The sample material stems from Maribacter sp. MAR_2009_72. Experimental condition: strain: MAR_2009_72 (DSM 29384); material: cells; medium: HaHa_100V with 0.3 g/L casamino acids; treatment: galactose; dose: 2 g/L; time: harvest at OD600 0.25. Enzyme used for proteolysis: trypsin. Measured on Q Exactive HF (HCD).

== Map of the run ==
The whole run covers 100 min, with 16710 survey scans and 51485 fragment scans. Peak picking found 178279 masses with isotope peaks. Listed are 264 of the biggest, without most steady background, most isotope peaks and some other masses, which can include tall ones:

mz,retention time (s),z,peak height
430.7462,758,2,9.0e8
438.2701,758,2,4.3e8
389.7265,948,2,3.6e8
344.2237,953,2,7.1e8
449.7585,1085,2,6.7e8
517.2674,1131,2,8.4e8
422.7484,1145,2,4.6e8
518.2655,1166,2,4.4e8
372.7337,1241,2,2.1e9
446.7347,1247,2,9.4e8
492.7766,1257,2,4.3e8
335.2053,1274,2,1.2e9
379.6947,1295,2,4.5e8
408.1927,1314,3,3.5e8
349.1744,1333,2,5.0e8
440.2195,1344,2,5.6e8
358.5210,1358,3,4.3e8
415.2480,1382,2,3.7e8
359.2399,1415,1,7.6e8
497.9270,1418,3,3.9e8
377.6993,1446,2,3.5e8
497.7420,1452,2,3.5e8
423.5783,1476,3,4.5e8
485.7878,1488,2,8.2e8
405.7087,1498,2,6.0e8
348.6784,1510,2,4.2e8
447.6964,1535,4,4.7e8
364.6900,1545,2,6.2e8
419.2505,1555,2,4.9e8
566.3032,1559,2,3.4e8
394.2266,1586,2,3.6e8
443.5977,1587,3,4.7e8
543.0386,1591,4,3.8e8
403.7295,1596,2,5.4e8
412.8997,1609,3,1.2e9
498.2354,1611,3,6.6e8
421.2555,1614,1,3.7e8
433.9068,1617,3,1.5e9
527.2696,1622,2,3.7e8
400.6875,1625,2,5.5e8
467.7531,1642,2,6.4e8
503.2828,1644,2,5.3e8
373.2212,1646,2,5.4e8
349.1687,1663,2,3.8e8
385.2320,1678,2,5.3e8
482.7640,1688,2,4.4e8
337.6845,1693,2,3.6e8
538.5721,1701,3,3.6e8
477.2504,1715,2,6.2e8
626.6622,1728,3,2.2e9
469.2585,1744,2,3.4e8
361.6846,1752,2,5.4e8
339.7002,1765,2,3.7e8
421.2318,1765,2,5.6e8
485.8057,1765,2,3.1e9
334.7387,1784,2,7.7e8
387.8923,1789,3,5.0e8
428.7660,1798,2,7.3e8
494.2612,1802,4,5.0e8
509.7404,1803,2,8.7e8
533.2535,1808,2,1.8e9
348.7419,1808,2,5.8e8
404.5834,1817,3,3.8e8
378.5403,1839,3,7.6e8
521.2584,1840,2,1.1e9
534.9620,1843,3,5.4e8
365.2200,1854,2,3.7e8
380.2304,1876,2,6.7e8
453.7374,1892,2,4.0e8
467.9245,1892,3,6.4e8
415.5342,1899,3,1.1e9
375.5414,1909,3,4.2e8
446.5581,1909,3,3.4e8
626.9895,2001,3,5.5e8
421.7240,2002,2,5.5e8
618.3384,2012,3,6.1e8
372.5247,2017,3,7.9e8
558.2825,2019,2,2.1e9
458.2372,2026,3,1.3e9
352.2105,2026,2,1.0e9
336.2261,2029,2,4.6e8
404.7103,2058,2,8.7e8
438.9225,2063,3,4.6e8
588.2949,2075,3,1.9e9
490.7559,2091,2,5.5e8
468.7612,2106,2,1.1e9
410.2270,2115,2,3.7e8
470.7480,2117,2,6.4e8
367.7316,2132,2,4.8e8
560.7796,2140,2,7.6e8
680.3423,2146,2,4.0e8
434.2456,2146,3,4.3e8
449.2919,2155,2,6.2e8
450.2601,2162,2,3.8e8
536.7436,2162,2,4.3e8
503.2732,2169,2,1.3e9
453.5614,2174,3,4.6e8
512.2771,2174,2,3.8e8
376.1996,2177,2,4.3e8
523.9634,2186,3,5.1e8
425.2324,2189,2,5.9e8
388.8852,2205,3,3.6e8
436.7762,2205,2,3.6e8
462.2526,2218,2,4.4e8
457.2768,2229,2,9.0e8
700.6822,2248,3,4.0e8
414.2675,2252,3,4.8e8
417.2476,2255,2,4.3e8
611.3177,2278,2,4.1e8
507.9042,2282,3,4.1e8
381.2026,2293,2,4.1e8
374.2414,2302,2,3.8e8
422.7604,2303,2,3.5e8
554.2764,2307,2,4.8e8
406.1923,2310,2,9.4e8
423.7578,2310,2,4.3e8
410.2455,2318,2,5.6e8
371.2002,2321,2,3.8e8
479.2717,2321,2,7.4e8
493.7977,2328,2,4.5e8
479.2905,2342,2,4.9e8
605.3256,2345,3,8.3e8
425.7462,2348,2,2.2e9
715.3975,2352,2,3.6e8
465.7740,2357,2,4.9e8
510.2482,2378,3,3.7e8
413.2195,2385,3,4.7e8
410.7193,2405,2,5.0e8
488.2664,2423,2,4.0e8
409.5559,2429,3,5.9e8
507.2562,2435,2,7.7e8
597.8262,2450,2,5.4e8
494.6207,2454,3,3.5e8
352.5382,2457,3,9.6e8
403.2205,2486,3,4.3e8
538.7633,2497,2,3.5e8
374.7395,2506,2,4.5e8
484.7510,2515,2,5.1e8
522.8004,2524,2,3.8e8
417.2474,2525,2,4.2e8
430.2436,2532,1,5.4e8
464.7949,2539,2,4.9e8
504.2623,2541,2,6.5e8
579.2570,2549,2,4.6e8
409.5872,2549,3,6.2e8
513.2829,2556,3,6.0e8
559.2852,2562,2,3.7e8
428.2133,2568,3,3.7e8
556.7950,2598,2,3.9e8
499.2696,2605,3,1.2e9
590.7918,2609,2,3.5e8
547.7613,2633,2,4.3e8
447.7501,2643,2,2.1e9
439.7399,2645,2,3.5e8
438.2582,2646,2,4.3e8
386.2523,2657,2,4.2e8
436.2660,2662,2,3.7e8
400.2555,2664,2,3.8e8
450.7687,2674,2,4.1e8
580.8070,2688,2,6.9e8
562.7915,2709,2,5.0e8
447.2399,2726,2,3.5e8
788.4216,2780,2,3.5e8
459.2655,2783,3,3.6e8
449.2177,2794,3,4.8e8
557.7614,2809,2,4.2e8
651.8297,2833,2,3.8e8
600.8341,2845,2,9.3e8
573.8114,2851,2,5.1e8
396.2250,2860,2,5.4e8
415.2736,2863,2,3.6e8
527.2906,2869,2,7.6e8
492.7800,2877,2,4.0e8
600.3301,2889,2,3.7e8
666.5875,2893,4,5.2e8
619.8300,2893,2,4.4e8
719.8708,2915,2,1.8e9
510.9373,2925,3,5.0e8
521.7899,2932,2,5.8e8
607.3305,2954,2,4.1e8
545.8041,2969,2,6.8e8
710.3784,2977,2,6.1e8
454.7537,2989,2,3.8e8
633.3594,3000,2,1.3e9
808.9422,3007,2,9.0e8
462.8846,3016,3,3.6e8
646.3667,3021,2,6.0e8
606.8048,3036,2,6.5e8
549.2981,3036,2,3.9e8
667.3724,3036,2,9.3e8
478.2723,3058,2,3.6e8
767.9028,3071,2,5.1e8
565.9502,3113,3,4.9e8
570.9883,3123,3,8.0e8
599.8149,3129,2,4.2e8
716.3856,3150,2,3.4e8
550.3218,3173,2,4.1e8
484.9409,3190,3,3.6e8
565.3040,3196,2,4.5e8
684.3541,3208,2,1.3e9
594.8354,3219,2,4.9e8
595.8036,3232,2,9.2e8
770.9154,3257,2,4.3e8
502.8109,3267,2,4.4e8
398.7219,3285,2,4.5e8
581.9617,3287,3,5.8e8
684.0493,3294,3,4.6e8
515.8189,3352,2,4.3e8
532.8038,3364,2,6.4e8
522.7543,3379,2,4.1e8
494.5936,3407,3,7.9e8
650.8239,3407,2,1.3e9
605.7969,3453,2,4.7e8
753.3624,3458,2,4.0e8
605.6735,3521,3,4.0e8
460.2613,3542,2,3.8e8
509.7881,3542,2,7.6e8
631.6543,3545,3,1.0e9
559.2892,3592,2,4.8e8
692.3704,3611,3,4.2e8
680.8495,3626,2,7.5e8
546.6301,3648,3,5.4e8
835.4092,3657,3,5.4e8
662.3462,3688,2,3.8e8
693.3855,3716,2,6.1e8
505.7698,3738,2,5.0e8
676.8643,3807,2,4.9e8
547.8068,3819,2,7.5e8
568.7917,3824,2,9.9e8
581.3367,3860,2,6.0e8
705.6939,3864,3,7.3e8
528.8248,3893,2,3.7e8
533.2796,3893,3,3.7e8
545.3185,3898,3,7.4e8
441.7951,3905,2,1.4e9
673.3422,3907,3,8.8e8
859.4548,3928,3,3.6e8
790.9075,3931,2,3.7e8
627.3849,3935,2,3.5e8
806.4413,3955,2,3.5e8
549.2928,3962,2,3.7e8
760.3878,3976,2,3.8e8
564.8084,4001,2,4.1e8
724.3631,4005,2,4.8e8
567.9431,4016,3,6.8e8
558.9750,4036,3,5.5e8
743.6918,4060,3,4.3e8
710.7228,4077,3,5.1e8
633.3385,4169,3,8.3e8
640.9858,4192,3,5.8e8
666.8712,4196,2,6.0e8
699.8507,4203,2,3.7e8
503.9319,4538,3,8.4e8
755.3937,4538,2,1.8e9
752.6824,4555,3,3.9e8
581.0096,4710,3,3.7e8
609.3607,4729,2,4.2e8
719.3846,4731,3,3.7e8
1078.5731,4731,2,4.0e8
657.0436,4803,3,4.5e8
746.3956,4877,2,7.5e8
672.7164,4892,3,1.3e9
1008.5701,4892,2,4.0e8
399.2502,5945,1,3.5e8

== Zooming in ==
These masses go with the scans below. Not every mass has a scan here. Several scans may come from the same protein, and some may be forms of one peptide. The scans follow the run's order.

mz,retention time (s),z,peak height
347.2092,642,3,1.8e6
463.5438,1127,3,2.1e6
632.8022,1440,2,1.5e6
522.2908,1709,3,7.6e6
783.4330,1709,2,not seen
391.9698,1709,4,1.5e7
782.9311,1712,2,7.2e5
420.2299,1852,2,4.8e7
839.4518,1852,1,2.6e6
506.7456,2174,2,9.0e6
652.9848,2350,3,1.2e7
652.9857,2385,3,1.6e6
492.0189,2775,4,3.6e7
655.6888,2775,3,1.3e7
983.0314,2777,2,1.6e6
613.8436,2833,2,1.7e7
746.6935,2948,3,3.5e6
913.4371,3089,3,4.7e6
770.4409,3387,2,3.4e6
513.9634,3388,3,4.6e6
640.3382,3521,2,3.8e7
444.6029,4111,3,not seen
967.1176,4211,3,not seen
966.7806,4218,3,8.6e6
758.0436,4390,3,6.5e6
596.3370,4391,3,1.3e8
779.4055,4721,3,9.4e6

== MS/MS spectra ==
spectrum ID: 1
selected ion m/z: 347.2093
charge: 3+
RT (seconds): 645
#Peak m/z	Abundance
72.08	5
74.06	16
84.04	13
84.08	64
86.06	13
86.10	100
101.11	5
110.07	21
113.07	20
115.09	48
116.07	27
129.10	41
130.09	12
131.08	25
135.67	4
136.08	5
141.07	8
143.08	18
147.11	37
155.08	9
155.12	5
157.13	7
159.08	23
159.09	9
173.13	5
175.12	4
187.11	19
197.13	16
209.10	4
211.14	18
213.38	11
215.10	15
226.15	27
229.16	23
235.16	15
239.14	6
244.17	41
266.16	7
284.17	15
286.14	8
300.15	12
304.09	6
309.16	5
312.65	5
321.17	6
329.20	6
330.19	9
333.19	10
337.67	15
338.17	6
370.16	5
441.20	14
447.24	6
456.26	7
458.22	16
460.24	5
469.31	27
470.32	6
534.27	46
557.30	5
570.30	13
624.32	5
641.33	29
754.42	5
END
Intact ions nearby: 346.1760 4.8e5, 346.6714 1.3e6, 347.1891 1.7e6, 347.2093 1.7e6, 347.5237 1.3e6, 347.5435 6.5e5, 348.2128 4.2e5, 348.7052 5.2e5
Annotation:
147.11  y1 +K
74.06  y1++
244.17  y2 +P
469.31  y4 +PK
235.16  y4++
456.26  y8++
458.22  b4
129.10  y1-H2O
130.09  y1-NH3
226.15  y2-H2O
370.16  b3-NH3
441.20  b4-NH3
101.11  a1
84.04  Imm-E-H2O
84.08  Imm-K-NH3
86.10  Imm-L/I
Leading candidate: KEEALPKPK - 99%
Source protein: HSP20 family protein (SAMN05192545_2255, A0ABY0ULS6, Maribacter dokdonensis)

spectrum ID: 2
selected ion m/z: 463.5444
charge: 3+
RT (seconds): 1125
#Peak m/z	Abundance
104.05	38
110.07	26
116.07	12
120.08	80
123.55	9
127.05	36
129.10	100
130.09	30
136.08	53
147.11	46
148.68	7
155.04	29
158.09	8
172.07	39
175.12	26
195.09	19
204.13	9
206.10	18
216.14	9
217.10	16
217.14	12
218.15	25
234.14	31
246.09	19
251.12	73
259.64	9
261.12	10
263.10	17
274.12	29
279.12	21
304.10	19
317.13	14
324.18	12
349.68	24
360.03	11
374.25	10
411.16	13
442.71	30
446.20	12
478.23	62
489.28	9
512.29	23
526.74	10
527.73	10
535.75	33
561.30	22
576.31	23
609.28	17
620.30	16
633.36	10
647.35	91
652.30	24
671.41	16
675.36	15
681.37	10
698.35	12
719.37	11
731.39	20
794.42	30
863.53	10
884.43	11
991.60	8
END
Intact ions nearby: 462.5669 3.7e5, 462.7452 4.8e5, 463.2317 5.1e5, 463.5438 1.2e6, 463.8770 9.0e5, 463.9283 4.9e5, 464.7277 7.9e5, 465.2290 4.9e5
Annotation:
147.11  y1 +K
234.14  y2 +S
561.30  y5 +VNN
698.35  y6 +H
349.68  y6++
884.43  y8 +GE
442.71  y8++
478.23  y9++ +A
535.75  y10++ +D
609.28  y11++ +F
172.07  b2 +GN
129.10  y1-H2O
130.09  y1-NH3
216.14  y2-H2O
526.74  y10-H2O++
155.04  b2-NH3
110.07  Imm-H
120.08  Imm-F
Leading candidate: GNFDAGEHVNNSK - 99%
Source protein: Uncharacterized conserved protein YbbC, DUF1343 family (SAMN05192545_2601, A0ABY0UQB6, Maribacter dokdonensis)

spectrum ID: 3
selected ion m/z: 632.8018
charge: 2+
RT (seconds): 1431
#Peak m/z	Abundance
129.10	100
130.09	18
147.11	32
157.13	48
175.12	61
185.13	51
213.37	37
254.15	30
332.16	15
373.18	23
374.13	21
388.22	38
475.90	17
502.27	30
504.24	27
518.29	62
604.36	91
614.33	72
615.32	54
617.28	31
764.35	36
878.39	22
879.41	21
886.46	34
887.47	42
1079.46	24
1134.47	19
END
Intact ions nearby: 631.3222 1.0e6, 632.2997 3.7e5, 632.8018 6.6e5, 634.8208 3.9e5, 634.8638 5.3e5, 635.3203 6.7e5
Annotation:
147.11  y1 +K
388.22  y4 +PGS
617.28  y6 +DN
764.35  y7 +F
878.39  y8 +N
1079.46  y10 +NS
185.13  b2 +IA
129.10  y1-H2O
130.09  y1-NH3
157.13  a2
Leading candidate: IANSNFDNPGSK via the M+1 peak - 99%

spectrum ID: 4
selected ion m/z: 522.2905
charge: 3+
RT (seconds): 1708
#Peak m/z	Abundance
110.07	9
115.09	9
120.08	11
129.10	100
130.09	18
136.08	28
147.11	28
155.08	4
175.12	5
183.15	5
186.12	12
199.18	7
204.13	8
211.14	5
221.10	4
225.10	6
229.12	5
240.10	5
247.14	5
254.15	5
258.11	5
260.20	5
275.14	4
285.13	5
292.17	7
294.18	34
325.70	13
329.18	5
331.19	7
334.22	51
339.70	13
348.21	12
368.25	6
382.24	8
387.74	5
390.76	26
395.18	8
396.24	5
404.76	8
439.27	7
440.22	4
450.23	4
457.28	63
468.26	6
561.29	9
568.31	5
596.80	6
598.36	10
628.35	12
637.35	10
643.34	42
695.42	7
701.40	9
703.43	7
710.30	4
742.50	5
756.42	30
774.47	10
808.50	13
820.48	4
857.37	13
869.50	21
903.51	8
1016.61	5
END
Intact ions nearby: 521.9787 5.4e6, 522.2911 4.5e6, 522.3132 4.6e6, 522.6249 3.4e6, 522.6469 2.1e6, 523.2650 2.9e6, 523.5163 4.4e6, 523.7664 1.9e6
Annotation:
147.11  y1 +K
260.20  y2 +I
703.43  y6
774.47  y7 +A
387.74  y7++
903.51  y8 +E
1016.61  y9 +I
637.35  y11++ +EQ
701.40  y12++ +K
292.17  b2 +YK
275.14  b4++ +EQ
596.80  b10++
129.10  y1-H2O
130.09  y1-NH3
628.35  y11-H2O++
136.08  Imm-Y
Leading candidate: YKEQIEASKDIIK - 99%

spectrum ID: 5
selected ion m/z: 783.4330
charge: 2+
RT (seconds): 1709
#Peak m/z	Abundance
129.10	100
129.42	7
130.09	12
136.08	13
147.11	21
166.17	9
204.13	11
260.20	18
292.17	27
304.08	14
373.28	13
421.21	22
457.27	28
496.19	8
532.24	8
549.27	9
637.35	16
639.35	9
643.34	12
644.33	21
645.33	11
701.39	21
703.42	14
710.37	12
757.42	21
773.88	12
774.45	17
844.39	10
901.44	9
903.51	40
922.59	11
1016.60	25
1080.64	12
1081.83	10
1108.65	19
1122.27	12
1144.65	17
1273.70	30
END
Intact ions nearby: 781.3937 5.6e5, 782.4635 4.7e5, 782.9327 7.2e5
Annotation:
147.11  y1 +K
260.20  y2 +I
373.28  y3 +I
703.42  y6 +SKD
903.51  y8 +EA
1016.60  y9 +I
1144.65  y10 +Q
1273.70  y11 +E
637.35  y11++
701.39  y12++ +K
292.17  b2 +YK
421.21  b3 +E
549.27  b4 +Q
129.10  y1-H2O
130.09  y1-NH3
532.24  b4-NH3
644.33  b5-H2O
645.33  b5-NH3
136.08  Imm-Y
Leading candidate: YKEQIEASKDIIK via the M+1 peak - 99%

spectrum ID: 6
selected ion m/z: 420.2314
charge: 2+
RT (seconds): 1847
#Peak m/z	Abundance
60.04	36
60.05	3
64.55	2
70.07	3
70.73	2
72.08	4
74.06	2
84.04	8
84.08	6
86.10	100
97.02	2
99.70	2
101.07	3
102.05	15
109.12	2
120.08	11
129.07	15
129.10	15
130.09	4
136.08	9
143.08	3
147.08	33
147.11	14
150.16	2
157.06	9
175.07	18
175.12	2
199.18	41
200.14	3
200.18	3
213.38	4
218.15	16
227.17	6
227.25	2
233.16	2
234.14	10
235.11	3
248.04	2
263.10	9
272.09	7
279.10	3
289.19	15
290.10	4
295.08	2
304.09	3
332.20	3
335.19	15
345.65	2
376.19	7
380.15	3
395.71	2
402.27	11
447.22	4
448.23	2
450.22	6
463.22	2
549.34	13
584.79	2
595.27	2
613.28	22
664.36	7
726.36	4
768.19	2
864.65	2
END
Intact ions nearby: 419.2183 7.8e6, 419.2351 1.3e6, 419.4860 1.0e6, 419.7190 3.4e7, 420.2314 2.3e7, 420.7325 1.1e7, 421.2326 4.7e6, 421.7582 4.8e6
Annotation:
147.11  y1 +K
234.14  y2 +S
335.19  y3 +T
450.22  y4 +D
613.28  y5 +Y
726.36  y6 +L
227.17  b2 +LL
129.10  y1-H2O
130.09  y1-NH3
595.27  y5-H2O
199.18  a2
279.10  internal-YD
380.15  internal-YDT
60.04  Imm-S
74.06  Imm-T
84.08  Imm-K-NH3
86.10  Imm-L/I
136.08  Imm-Y
Leading candidate: LLYDTSK - 90%

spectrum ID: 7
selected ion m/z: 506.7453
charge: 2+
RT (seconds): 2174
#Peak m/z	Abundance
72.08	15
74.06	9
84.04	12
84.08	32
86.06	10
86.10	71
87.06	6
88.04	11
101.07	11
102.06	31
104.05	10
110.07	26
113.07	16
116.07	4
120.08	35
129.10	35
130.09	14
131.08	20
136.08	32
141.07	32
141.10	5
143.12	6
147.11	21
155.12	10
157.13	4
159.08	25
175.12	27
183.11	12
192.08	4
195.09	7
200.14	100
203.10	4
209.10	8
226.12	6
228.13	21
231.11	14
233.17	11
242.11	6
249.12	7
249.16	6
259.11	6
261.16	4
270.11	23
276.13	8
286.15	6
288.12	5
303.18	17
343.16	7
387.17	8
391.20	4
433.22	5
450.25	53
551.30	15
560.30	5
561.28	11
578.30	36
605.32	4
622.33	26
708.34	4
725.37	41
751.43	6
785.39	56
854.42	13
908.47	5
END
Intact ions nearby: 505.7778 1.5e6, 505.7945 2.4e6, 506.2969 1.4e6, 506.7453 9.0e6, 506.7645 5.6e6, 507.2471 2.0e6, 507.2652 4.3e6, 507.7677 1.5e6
Annotation:
175.12  y1 +R
303.18  y2 +Q
450.25  y3 +F
578.30  y4 +Q
725.37  y5 +F
854.42  y6 +E
159.08  b2 +GT
288.12  b3 +E
286.15  y2-NH3
433.22  y3-NH3
560.30  y4-H2O
561.28  y4-NH3
708.34  y5-NH3
141.07  b2-H2O
270.11  b3-H2O
131.08  a2
74.06  Imm-T
84.04  Imm-E-H2O
101.07  Imm-Q
102.06  Imm-E
120.08  Imm-F
Leading candidate: GTEFQFQR - 99%
Source protein: Uncharacterized conserved protein YbbC, DUF1343 family (SAMN05192545_2601, A0ABY0UQB6, Maribacter dokdonensis)

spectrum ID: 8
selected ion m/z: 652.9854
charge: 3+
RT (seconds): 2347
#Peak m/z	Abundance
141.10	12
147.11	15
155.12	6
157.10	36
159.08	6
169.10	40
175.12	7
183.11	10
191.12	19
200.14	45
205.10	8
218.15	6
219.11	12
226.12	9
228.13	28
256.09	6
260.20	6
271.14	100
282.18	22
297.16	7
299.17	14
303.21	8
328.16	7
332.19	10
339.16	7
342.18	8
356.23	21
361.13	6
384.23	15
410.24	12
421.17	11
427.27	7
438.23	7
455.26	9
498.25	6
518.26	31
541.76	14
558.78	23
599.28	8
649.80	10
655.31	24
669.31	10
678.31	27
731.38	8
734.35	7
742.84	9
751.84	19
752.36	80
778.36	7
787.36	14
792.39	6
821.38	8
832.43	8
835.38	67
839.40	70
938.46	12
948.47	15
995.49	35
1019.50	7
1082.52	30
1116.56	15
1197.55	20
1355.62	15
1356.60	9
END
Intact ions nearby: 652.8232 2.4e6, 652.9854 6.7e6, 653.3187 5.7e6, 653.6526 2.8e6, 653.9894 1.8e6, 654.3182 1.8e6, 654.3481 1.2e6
Annotation:
147.11  y1 +K
218.15  y2 +A
332.19  y3 +N
518.26  y5 +GE
655.31  y6 +H
328.16  y6++
752.36  y7 +P
839.40  y8 +S
938.46  y9 +V
995.49  y10 +G
498.25  y10++
1082.52  y11 +S
541.76  y11++
1197.55  y12 +D
599.28  y12++
649.80  y13++ +T
1355.62  y14 +G
678.31  y14++
751.84  y15++ +F
787.36  y16++ +A
157.10  b2 +GV
271.14  b3 +N
384.23  b4 +I
455.26  b5 +A
200.14  y2-H2O
821.38  y8-H2O
669.31  y14-H2O++
742.84  y15-H2O++
778.36  y16-H2O++
835.38  y17-NH3++
438.23  b5-NH3
356.23  a4
159.08  internal-GT
191.12  internal-AF-CO
205.10  internal-FG
219.11  internal-AF
228.13  internal-NI
299.17  internal-NIA
361.13  internal-GTDS
421.17  internal-FGTD
Leading candidate: GVNIAFGTDSGVSPHGENAK - 99%

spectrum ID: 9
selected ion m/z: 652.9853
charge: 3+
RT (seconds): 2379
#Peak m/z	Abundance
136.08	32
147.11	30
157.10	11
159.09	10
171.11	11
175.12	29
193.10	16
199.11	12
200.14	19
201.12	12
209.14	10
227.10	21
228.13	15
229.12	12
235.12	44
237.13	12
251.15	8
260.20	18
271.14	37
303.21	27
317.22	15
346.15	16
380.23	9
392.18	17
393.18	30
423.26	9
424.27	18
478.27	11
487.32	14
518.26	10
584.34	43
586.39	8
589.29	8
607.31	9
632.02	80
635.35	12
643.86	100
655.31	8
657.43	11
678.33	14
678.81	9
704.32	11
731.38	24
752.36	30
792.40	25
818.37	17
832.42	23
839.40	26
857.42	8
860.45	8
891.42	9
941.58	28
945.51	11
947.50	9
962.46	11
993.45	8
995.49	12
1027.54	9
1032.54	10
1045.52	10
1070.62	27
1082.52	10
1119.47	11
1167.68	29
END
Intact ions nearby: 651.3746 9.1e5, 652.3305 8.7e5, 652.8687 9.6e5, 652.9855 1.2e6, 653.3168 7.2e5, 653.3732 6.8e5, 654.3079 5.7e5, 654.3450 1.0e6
Same precursor as scan 8. Shared peaks include scan 8's b3, y1, y5, y6, y7, y8, y10 and y11.
Annotation:
147.11  y1 +K
518.26  y5
655.31  y6 +H
752.36  y7 +P
839.40  y8 +S
995.49  y10 +GV
1082.52  y11 +S
157.10  b2 +GV
271.14  b3 +N
962.46  b10
200.14  y2-H2O
201.12  y2-NH3
857.42  b9-H2O
Leading candidate: GVNIAFGTDSGVSPHGENAK - 90%
Probable second peptide in the scan: HPEGNIAVGLGLK/2 at m/z 652.87, with b2 235.12, y2 260.20, y3 317.22, y5 487.32, y6 586.39, y7 657.43, y10 941.58, y11 1070.62, y12 1167.68

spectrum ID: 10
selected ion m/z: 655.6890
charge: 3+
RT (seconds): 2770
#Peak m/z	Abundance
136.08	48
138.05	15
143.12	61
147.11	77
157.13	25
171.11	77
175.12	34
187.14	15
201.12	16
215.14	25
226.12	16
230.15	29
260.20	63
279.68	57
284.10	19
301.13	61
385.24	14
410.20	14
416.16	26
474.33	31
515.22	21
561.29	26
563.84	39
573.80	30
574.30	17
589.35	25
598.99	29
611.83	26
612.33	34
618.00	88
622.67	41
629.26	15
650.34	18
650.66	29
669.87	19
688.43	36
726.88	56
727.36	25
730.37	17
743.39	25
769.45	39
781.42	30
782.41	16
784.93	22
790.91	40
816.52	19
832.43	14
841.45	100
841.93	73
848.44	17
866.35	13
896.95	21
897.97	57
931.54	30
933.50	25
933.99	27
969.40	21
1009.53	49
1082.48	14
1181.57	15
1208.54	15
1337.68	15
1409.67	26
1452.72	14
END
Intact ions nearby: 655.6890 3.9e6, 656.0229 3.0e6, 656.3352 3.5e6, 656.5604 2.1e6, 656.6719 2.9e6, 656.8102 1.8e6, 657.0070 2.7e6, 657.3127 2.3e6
Annotation:
147.11  y1 +K
260.20  y2 +L
187.14  y3++ +I
474.33  y4 +T
589.35  y5 +D
688.43  y6 +V
816.52  y7 +K
931.54  y8 +D
611.83  y10++ +YQ
1337.68  y11 +D
1452.72  y12 +D
790.91  y13++ +K
561.29  y14+++ +T
897.97  y15++ +I
598.99  y15+++
933.50  y16++ +A
622.67  y16+++
171.11  b2 +VA
385.24  b4 +IT
743.39  b7 +KDD
832.43  y14-H2O++
143.12  a2
215.14  internal-IT
230.15  internal-TK
136.08  Imm-Y
612.33  y10++ M+1
Leading candidate: VAITKDDYQDKVDTILK - 99%

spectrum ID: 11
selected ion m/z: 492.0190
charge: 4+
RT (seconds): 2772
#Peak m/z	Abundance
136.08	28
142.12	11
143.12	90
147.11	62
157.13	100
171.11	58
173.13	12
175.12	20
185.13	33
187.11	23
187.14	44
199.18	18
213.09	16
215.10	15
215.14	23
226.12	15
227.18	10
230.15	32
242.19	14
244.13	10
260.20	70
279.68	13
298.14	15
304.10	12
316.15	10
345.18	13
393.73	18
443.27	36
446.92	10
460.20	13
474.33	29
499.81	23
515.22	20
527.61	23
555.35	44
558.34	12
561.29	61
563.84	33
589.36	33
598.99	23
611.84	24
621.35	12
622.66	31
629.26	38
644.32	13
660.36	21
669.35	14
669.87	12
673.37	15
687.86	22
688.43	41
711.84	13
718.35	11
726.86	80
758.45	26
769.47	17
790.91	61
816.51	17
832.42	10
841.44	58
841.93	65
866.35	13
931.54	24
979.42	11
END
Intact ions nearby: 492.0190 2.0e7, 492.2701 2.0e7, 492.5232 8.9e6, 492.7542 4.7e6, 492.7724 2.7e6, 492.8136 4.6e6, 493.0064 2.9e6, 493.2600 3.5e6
Same neutral mass as scan 10, in a different charge state and at about the same time. The peaks in common include scan 10's y6, y7, y8, y10++, y13++, y14+++, y15+++ and y16+++.
Annotation:
147.11  y1 +K
260.20  y2 +L
187.14  y3++ +I
474.33  y4 +T
589.36  y5 +D
688.43  y6 +V
816.51  y7 +K
931.54  y8 +D
611.84  y10++ +YQ
669.35  y11++ +D
726.86  y12++ +D
790.91  y13++ +K
527.61  y13+++
841.44  y14++ +T
561.29  y14+++
598.99  y15+++ +I
622.66  y16+++ +A
171.11  b2 +VA
242.19  y2-H2O
718.35  y12-NH3++
832.42  y14-H2O++
143.12  a2
157.13  internal-AI-CO
185.13  internal-AI
187.11  internal-VD-CO
199.18  internal-IL-CO
215.10  internal-VD
215.14  internal-IT
227.18  internal-IL
230.15  internal-TK
244.13  internal-KD
298.14  internal-VDT-H2O
316.15  internal-VDT
345.18  internal-TKD
460.20  internal-TKDD
136.08  Imm-Y
Leading candidate: VAITKDDYQDKVDTILK - 99%

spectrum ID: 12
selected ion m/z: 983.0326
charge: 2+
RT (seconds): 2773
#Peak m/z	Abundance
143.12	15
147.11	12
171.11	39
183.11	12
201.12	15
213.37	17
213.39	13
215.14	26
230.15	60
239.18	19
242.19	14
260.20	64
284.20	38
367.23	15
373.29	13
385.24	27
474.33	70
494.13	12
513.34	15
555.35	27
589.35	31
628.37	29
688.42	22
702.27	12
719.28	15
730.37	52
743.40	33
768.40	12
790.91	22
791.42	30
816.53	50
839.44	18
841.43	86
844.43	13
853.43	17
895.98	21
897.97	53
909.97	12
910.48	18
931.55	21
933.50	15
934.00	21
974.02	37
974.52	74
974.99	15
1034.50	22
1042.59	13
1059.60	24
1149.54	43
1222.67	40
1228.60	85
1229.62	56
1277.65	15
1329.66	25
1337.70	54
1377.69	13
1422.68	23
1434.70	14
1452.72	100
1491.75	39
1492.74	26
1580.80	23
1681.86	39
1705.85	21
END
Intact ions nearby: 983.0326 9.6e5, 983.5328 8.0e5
The same neutral mass as scan 11, at another charge and at about the same time. The peaks in common include scan 11's y2, y4, y5, y6, y7, y8, y13++ and y14++.
Annotation:
147.11  y1 +K
260.20  y2 +L
373.29  y3 +I
474.33  y4 +T
589.35  y5 +D
688.42  y6 +V
816.53  y7 +K
931.55  y8 +D
1059.60  y9 +Q
1222.67  y10 +Y
1337.70  y11 +D
1452.72  y12 +D
1580.80  y13 +K
790.91  y13++
1681.86  y14 +T
841.43  y14++
897.97  y15++ +I
933.50  y16++ +A
171.11  b2 +VA
284.20  b3 +I
385.24  b4 +T
513.34  b5 +K
628.37  b6 +D
743.40  b7 +D
1034.50  b9 +YQ
1149.54  b10 +D
1277.65  b11 +K
1491.75  b13 +VD
1705.85  b15 +TI
853.43  b15++
909.97  b16++ +L
242.19  y2-H2O
1042.59  y9-NH3
1434.70  y12-H2O
367.23  b4-H2O
844.43  b15-H2O++
143.12  a2
974.02  precursor-H2O++
974.52  precursor-NH3++
215.14  internal-IT
230.15  internal-TK
791.42  y13++ M+1
910.48  b16++ M+1
934.00  y16++ M+1
Leading candidate: VAITKDDYQDKVDTILK - 99%

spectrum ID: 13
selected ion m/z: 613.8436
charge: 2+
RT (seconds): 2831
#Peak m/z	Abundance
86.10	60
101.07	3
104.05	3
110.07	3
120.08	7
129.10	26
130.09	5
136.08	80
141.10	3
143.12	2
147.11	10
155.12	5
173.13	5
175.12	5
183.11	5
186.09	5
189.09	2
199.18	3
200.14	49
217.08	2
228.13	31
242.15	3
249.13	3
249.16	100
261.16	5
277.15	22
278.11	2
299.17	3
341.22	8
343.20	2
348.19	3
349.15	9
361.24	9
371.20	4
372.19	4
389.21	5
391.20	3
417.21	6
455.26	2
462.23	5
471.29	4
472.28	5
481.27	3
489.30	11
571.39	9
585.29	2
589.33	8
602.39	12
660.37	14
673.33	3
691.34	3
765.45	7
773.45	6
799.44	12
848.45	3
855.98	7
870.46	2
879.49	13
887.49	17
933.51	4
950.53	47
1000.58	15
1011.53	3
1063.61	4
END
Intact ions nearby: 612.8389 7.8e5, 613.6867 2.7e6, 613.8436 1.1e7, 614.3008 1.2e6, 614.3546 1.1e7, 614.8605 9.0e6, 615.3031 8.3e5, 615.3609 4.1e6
Annotation:
147.11  y1 +K
361.24  y3 +TL
489.30  y4 +Q
602.39  y5 +I
765.45  y6 +Y
879.49  y7 +N
950.53  y8 +A
1063.61  y9 +I
277.15  b2 +YI
348.19  b3 +A
462.23  b4 +N
129.10  y1-H2O
130.09  y1-NH3
471.29  y4-H2O
472.28  y4-NH3
933.51  y8-NH3
249.16  a2
186.09  internal-AN
242.15  internal-IQ
278.11  internal-NY
299.17  internal-IAN
343.20  internal-IQT
349.15  internal-ANY
391.20  internal-NYI
86.10  Imm-L/I
101.07  Imm-Q
136.08  Imm-Y
Leading candidate: YIANYIQTLK - 99%

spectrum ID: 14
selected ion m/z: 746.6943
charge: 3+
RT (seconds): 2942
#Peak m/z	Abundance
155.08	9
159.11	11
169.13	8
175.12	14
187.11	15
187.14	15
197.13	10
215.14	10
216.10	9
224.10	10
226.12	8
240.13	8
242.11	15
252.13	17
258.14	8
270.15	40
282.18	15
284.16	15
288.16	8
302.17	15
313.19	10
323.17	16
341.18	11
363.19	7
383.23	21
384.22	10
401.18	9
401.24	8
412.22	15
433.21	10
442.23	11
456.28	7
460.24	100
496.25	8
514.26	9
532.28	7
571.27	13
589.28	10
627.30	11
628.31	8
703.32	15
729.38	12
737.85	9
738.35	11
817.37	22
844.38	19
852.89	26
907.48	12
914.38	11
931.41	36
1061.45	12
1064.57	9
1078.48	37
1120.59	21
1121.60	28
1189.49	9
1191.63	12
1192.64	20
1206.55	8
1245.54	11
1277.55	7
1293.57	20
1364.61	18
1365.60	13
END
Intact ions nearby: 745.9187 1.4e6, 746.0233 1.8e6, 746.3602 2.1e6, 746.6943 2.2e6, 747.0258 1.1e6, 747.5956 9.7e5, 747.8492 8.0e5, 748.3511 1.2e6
Annotation:
187.11  b2 +VS
288.16  b3 +T
401.24  b4 +I
532.28  b5 +M
1277.55  y11-H2O
270.15  b3-H2O
383.23  b4-H2O
514.26  b5-H2O
159.11  a2
Leading candidate: VSTIMPGSVATHFNHNEPGDK - 40%
Source protein: NADP-dependent 3-hydroxy acid dehydrogenase YdfG (SAMN05192545_3569, A0ABY0UYL1, Maribacter dokdonensis), if the peptide is right

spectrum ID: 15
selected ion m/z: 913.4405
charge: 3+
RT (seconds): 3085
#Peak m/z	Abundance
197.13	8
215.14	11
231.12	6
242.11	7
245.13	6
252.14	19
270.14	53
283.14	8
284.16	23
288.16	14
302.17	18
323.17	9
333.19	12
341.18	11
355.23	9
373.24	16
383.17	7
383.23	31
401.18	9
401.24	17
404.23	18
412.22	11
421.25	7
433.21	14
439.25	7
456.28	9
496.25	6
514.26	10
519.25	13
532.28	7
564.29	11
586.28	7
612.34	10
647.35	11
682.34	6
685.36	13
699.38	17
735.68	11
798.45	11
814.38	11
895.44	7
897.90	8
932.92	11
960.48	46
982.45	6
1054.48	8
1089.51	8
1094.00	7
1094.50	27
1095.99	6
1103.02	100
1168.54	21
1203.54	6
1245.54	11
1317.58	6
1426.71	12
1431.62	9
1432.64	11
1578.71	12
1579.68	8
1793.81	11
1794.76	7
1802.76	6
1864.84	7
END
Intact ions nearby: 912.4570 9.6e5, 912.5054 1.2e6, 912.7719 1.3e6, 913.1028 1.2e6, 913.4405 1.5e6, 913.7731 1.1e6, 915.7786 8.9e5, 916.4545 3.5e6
Annotation:
333.19  y2 +WK
404.23  y3 +A
519.25  y4 +D
647.35  y5 +K
288.16  b3 +VST
401.24  b4 +I
532.28  b5 +M
1203.54  b23++
270.14  b3-H2O
383.23  b4-H2O
514.26  b5-H2O
373.24  a4
242.11  internal-PGS
284.16  internal-STI-H2O
302.17  internal-STI
341.18  internal-PGSV
412.22  internal-PGSVA
433.21  internal-STIM
Leading candidate: VSTIMPGSVATHFNHNEPGDKDAWK - 90%
Source protein: NADP-dependent 3-hydroxy acid dehydrogenase YdfG (SAMN05192545_3569, A0ABY0UYL1, Maribacter dokdonensis)

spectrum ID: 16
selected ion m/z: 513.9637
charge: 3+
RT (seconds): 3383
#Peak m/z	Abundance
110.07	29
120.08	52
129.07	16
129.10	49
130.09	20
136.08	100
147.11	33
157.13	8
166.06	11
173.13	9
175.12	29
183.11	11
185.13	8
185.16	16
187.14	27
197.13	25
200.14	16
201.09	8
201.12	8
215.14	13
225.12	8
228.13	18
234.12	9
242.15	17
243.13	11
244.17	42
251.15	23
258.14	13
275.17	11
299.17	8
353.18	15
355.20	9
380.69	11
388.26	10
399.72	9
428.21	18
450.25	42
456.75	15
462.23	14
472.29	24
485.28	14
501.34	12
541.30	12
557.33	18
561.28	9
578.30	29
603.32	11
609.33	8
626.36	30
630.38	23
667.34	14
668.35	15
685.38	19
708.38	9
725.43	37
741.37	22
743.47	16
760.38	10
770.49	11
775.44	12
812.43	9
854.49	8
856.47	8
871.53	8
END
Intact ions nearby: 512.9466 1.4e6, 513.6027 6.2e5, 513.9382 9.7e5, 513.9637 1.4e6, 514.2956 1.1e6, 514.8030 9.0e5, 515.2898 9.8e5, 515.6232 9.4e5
Annotation:
147.11  y1 +K
275.17  y2 +Q
388.26  y3 +L
501.34  y4 +L
630.38  y5 +E
743.47  y6 +L
871.53  y7 +Q
228.13  b2 +VQ
299.17  b3 +A
428.21  b4 +E
541.30  b5 +L
129.10  y1-H2O
130.09  y1-NH3
258.14  y2-NH3
200.14  a2
Leading candidate: VQAELQQLELLQK - 99%

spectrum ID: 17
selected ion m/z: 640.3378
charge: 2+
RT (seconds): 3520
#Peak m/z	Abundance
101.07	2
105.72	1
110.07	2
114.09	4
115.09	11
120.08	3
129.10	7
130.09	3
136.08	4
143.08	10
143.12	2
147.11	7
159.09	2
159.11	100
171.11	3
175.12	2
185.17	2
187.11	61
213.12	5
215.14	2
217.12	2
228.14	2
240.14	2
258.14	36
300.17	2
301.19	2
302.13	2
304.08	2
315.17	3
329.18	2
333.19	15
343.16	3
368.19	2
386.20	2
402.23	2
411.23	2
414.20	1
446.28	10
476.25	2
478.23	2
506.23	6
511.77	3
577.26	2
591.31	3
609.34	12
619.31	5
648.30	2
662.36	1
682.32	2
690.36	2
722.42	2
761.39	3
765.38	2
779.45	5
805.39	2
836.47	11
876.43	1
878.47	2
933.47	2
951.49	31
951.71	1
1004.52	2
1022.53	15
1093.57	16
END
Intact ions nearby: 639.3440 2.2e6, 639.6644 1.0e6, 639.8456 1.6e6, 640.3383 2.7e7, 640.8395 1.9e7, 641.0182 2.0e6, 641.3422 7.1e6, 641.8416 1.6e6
Annotation:
147.11  y1 +K
333.19  y2 +W
446.28  y3 +L
609.34  y4 +Y
722.42  y5 +I
779.45  y6 +G
836.47  y7 +G
951.49  y8 +N[+0.9840]
476.25  y8++
1022.53  y9 +A
511.77  y9++
1093.57  y10 +A
187.11  b2 +SV
258.14  b3 +A
329.18  b4 +A
129.10  y1-H2O
130.09  y1-NH3
240.14  b3-H2O
159.11  a2
301.19  a4
115.09  internal-AA-CO
143.08  internal-AA
143.12  internal-VA-CO
171.11  internal-VA
228.14  internal-GGI
300.17  internal-LW
343.16  internal-N[+0.9840]GGI
136.08  Imm-Y
159.09  Imm-W
Leading candidate: SVAAN[+0.9840]GGIYLWK - 99%

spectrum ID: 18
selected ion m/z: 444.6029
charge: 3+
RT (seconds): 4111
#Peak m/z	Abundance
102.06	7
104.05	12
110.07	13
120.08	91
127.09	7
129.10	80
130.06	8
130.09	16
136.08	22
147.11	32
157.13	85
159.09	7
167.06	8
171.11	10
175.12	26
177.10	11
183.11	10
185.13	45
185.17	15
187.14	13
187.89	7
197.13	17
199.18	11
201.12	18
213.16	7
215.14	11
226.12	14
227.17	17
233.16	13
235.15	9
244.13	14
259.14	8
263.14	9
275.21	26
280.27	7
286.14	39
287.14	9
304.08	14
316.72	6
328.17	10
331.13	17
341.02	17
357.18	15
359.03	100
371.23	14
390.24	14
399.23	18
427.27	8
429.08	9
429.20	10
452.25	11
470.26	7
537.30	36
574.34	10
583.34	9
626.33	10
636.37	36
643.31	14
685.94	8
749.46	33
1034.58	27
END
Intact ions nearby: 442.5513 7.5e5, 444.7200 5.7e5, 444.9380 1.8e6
Annotation:
147.11  y1 +K
275.21  y2 +K
390.24  y3 +D
537.30  y4 +F
636.37  y5 +V
749.46  y6 +L
1034.58  y9 +GDI
574.34  y10++ +L
185.13  b2 +LA
470.26  b5 +LGD
583.34  b6 +I
129.10  y1-H2O
130.09  y1-NH3
452.25  b5-H2O
157.13  a2
286.14  internal-LGD
357.18  internal-ALGD
120.08  Imm-F
Leading candidate: LALGDILVFDKK - 99%

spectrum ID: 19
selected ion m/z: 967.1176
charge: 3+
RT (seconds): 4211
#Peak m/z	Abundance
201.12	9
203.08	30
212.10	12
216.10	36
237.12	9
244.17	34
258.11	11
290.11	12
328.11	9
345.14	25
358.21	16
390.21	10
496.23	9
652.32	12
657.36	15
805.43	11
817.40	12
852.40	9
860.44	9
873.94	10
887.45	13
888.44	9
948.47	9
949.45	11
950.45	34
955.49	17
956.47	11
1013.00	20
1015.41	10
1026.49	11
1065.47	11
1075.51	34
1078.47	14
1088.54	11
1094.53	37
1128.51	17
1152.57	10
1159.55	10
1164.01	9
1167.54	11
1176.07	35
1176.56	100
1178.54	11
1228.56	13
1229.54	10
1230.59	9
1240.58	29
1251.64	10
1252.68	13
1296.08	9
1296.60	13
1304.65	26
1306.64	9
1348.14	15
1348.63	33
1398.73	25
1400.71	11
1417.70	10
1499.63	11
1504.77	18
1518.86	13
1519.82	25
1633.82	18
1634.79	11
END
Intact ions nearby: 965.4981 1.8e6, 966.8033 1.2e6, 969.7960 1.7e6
Annotation:
244.17  y2 +PK
358.21  y3 +N
657.36  y6 +GLE
887.45  y8 +TE
1075.51  y10 +GM
1176.56  y11 +T
1304.65  y12 +K
1504.77  y14 +SL
1633.82  y15 +E
817.40  y15++
955.49  y17++ +YL
1013.00  y18++ +D
1094.53  y19++ +Y
1176.07  y20++ +Y
1240.58  y21++ +E
1348.14  y23++ +SQ
203.08  b2 +AM
290.11  b3 +S
1159.55  y11-NH3
1400.71  y13-NH3
1167.54  y20-NH3++
1296.08  y22-NH3++
201.12  internal-SL
212.10  internal-NP
216.10  internal-SQ
258.11  internal-QE
345.14  internal-SQE
Leading candidate: AMSQEYYDYLESLKTGMTEGLENPK via the M+2 peak - 98%

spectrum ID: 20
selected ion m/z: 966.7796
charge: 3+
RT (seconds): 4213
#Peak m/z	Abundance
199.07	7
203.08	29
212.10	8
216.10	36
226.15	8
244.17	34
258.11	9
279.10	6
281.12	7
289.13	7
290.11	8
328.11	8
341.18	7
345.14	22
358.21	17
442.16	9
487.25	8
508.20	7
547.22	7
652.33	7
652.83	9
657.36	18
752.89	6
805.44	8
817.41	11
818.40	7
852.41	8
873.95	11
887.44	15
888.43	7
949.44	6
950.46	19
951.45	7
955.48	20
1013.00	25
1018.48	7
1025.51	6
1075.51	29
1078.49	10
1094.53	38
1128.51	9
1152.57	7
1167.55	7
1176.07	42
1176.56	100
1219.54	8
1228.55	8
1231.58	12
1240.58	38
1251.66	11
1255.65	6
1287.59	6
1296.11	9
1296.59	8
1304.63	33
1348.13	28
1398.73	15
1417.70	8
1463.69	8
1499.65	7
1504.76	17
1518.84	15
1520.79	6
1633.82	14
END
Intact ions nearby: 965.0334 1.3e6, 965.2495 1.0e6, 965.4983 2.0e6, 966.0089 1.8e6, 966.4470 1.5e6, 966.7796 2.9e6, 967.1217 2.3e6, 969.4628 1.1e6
Annotation:
244.17  y2 +PK
358.21  y3 +N
487.25  y4 +E
657.36  y6 +GL
887.44  y8 +TE
1018.48  y9 +M
1075.51  y10 +G
1176.56  y11 +T
1304.63  y12 +K
652.83  y12++
1504.76  y14 +SL
752.89  y14++
1633.82  y15 +E
817.41  y15++
873.95  y16++ +L
955.48  y17++ +Y
1013.00  y18++ +D
1094.53  y19++ +Y
1176.07  y20++ +Y
1240.58  y21++ +E
1348.13  y23++ +SQ
203.08  b2 +AM
290.11  b3 +S
547.22  b5 +QE
226.15  y2-H2O
341.18  y3-NH3
1167.55  y20-NH3++
1231.58  y21-H2O++
1296.11  y22-NH3++
212.10  internal-NP
216.10  internal-SQ
258.11  internal-QE
279.10  internal-YD
345.14  internal-SQE
442.16  internal-YYD
Leading candidate: AMSQEYYDYLESLKTGMTEGLENPK via the M+1 peak - 99%

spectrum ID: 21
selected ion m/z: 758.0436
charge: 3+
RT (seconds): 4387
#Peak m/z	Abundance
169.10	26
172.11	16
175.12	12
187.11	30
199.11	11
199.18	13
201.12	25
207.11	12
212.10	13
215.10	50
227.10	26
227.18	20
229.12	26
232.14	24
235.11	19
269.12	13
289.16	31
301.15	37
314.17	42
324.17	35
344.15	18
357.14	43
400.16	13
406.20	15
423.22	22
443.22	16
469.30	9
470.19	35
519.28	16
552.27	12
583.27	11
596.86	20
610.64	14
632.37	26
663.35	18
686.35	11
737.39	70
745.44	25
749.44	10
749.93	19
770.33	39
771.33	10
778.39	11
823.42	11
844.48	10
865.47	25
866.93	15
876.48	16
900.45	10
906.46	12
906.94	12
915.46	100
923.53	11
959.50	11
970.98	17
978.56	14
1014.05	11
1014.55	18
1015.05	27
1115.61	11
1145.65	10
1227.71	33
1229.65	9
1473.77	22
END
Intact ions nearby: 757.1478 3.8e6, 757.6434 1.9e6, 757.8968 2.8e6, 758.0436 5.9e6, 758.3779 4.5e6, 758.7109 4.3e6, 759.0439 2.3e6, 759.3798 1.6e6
Annotation:
423.22  y3 +FEK
552.27  y4 +E
865.47  y7 +SLL
978.56  y8 +L
1115.61  y9 +H
1229.65  y10 +N
1473.77  y12 +PF
737.39  y12++
823.42  y14++ +GD
866.93  y15++ +S
915.46  y16++ +P
215.10  b2 +VD
314.17  b3 +V
443.22  b4 +E
406.20  y3-NH3
906.46  y16-H2O++
906.94  y16-NH3++
970.98  y17-H2O++
187.11  a2
344.15  internal-DVE
357.14  internal-PSGD
Leading candidate: VDVEPSGDPFNHLSLLEFEK - 99%

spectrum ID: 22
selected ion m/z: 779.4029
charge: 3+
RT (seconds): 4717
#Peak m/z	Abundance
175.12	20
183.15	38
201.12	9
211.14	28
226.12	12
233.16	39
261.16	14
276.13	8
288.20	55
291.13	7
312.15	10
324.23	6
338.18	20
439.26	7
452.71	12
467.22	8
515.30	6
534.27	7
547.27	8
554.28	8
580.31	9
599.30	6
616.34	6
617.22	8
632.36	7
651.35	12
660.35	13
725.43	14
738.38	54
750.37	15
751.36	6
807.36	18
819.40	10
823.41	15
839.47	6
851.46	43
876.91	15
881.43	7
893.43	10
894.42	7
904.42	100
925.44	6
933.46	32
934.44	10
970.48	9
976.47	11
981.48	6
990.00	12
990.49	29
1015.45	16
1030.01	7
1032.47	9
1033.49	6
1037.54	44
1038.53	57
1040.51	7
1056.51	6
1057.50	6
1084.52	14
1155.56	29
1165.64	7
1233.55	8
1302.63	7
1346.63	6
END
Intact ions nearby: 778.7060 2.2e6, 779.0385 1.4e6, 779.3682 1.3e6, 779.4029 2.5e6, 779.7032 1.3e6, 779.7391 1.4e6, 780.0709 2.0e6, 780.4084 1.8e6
Annotation:
175.12  y1 +R
338.18  y2 +Y
467.22  y3 +E
580.31  y4 +I
651.35  y5 +A
738.38  y6 +S
851.46  y7 +I
1037.54  y8 +W
1165.64  y9 +K
819.40  y13++
876.91  y14++ +D
933.46  y15++ +L
990.00  y16++ +L
1038.53  y17++ +P
261.16  b2 +IF
981.48  y16-NH3++
1030.01  y17-NH3++
233.16  a2
324.23  internal-PLL
439.26  internal-PLLD
515.30  internal-KWIS
554.28  internal-PLLDD
990.49  y16++ M+1
Leading candidate: IFPLLDDENNKWISAIEYR - 99%

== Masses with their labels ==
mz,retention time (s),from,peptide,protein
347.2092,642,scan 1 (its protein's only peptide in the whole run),KEEALPKPK,HSP20 family protein (A0ABY0ULS6) (rests on one peptide)
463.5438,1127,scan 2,GNFDAGEHVNNSK,"Uncharacterized conserved protein YbbC, DUF1343 family (A0ABY0UQB6)"
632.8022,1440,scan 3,IANSNFDNPGSK via the M+1 peak,-
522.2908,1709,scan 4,YKEQIEASKDIIK,-
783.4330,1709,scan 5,YKEQIEASKDIIK via the M+1 peak,-
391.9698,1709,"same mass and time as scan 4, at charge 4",YKEQIEASKDIIK,-
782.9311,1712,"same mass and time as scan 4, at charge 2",YKEQIEASKDIIK,-
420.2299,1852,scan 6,LLYDTSK,-
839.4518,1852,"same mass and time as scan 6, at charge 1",LLYDTSK,-
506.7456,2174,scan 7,GTEFQFQR,"Uncharacterized conserved protein YbbC, DUF1343 family (A0ABY0UQB6)"
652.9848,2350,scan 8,GVNIAFGTDSGVSPHGENAK,-
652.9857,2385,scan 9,GVNIAFGTDSGVSPHGENAK,-
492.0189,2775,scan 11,VAITKDDYQDKVDTILK,-
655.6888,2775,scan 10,VAITKDDYQDKVDTILK,-
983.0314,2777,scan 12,VAITKDDYQDKVDTILK,-
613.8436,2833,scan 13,YIANYIQTLK,-
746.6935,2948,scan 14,VSTIMPGSVATHFNHNEPGDK (only a guess),"NADP-dependent 3-hydroxy acid dehydrogenase YdfG (A0ABY0UYL1), if the peptide is right"
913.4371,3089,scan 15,VSTIMPGSVATHFNHNEPGDKDAWK,NADP-dependent 3-hydroxy acid dehydrogenase YdfG (A0ABY0UYL1)
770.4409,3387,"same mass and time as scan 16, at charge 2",VQAELQQLELLQK,-
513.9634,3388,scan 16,VQAELQQLELLQK,-
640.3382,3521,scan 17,SVAAN[+0.9840]GGIYLWK,-
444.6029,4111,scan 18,LALGDILVFDKK,-
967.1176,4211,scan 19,AMSQEYYDYLESLKTGMTEGLENPK via the M+2 peak,-
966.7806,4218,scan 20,AMSQEYYDYLESLKTGMTEGLENPK via the M+1 peak,-
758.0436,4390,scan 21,VDVEPSGDPFNHLSLLEFEK,-
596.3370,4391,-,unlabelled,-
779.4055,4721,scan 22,IFPLLDDENNKWISAIEYR,-

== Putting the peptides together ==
- Scans 2 and 7: 2 peptides of Uncharacterized conserved protein YbbC, DUF1343 family (SAMN05192545_2601, A0ABY0UQB6, Maribacter dokdonensis). These scans cover residues 109-121 and 291-298 of its 412 residues.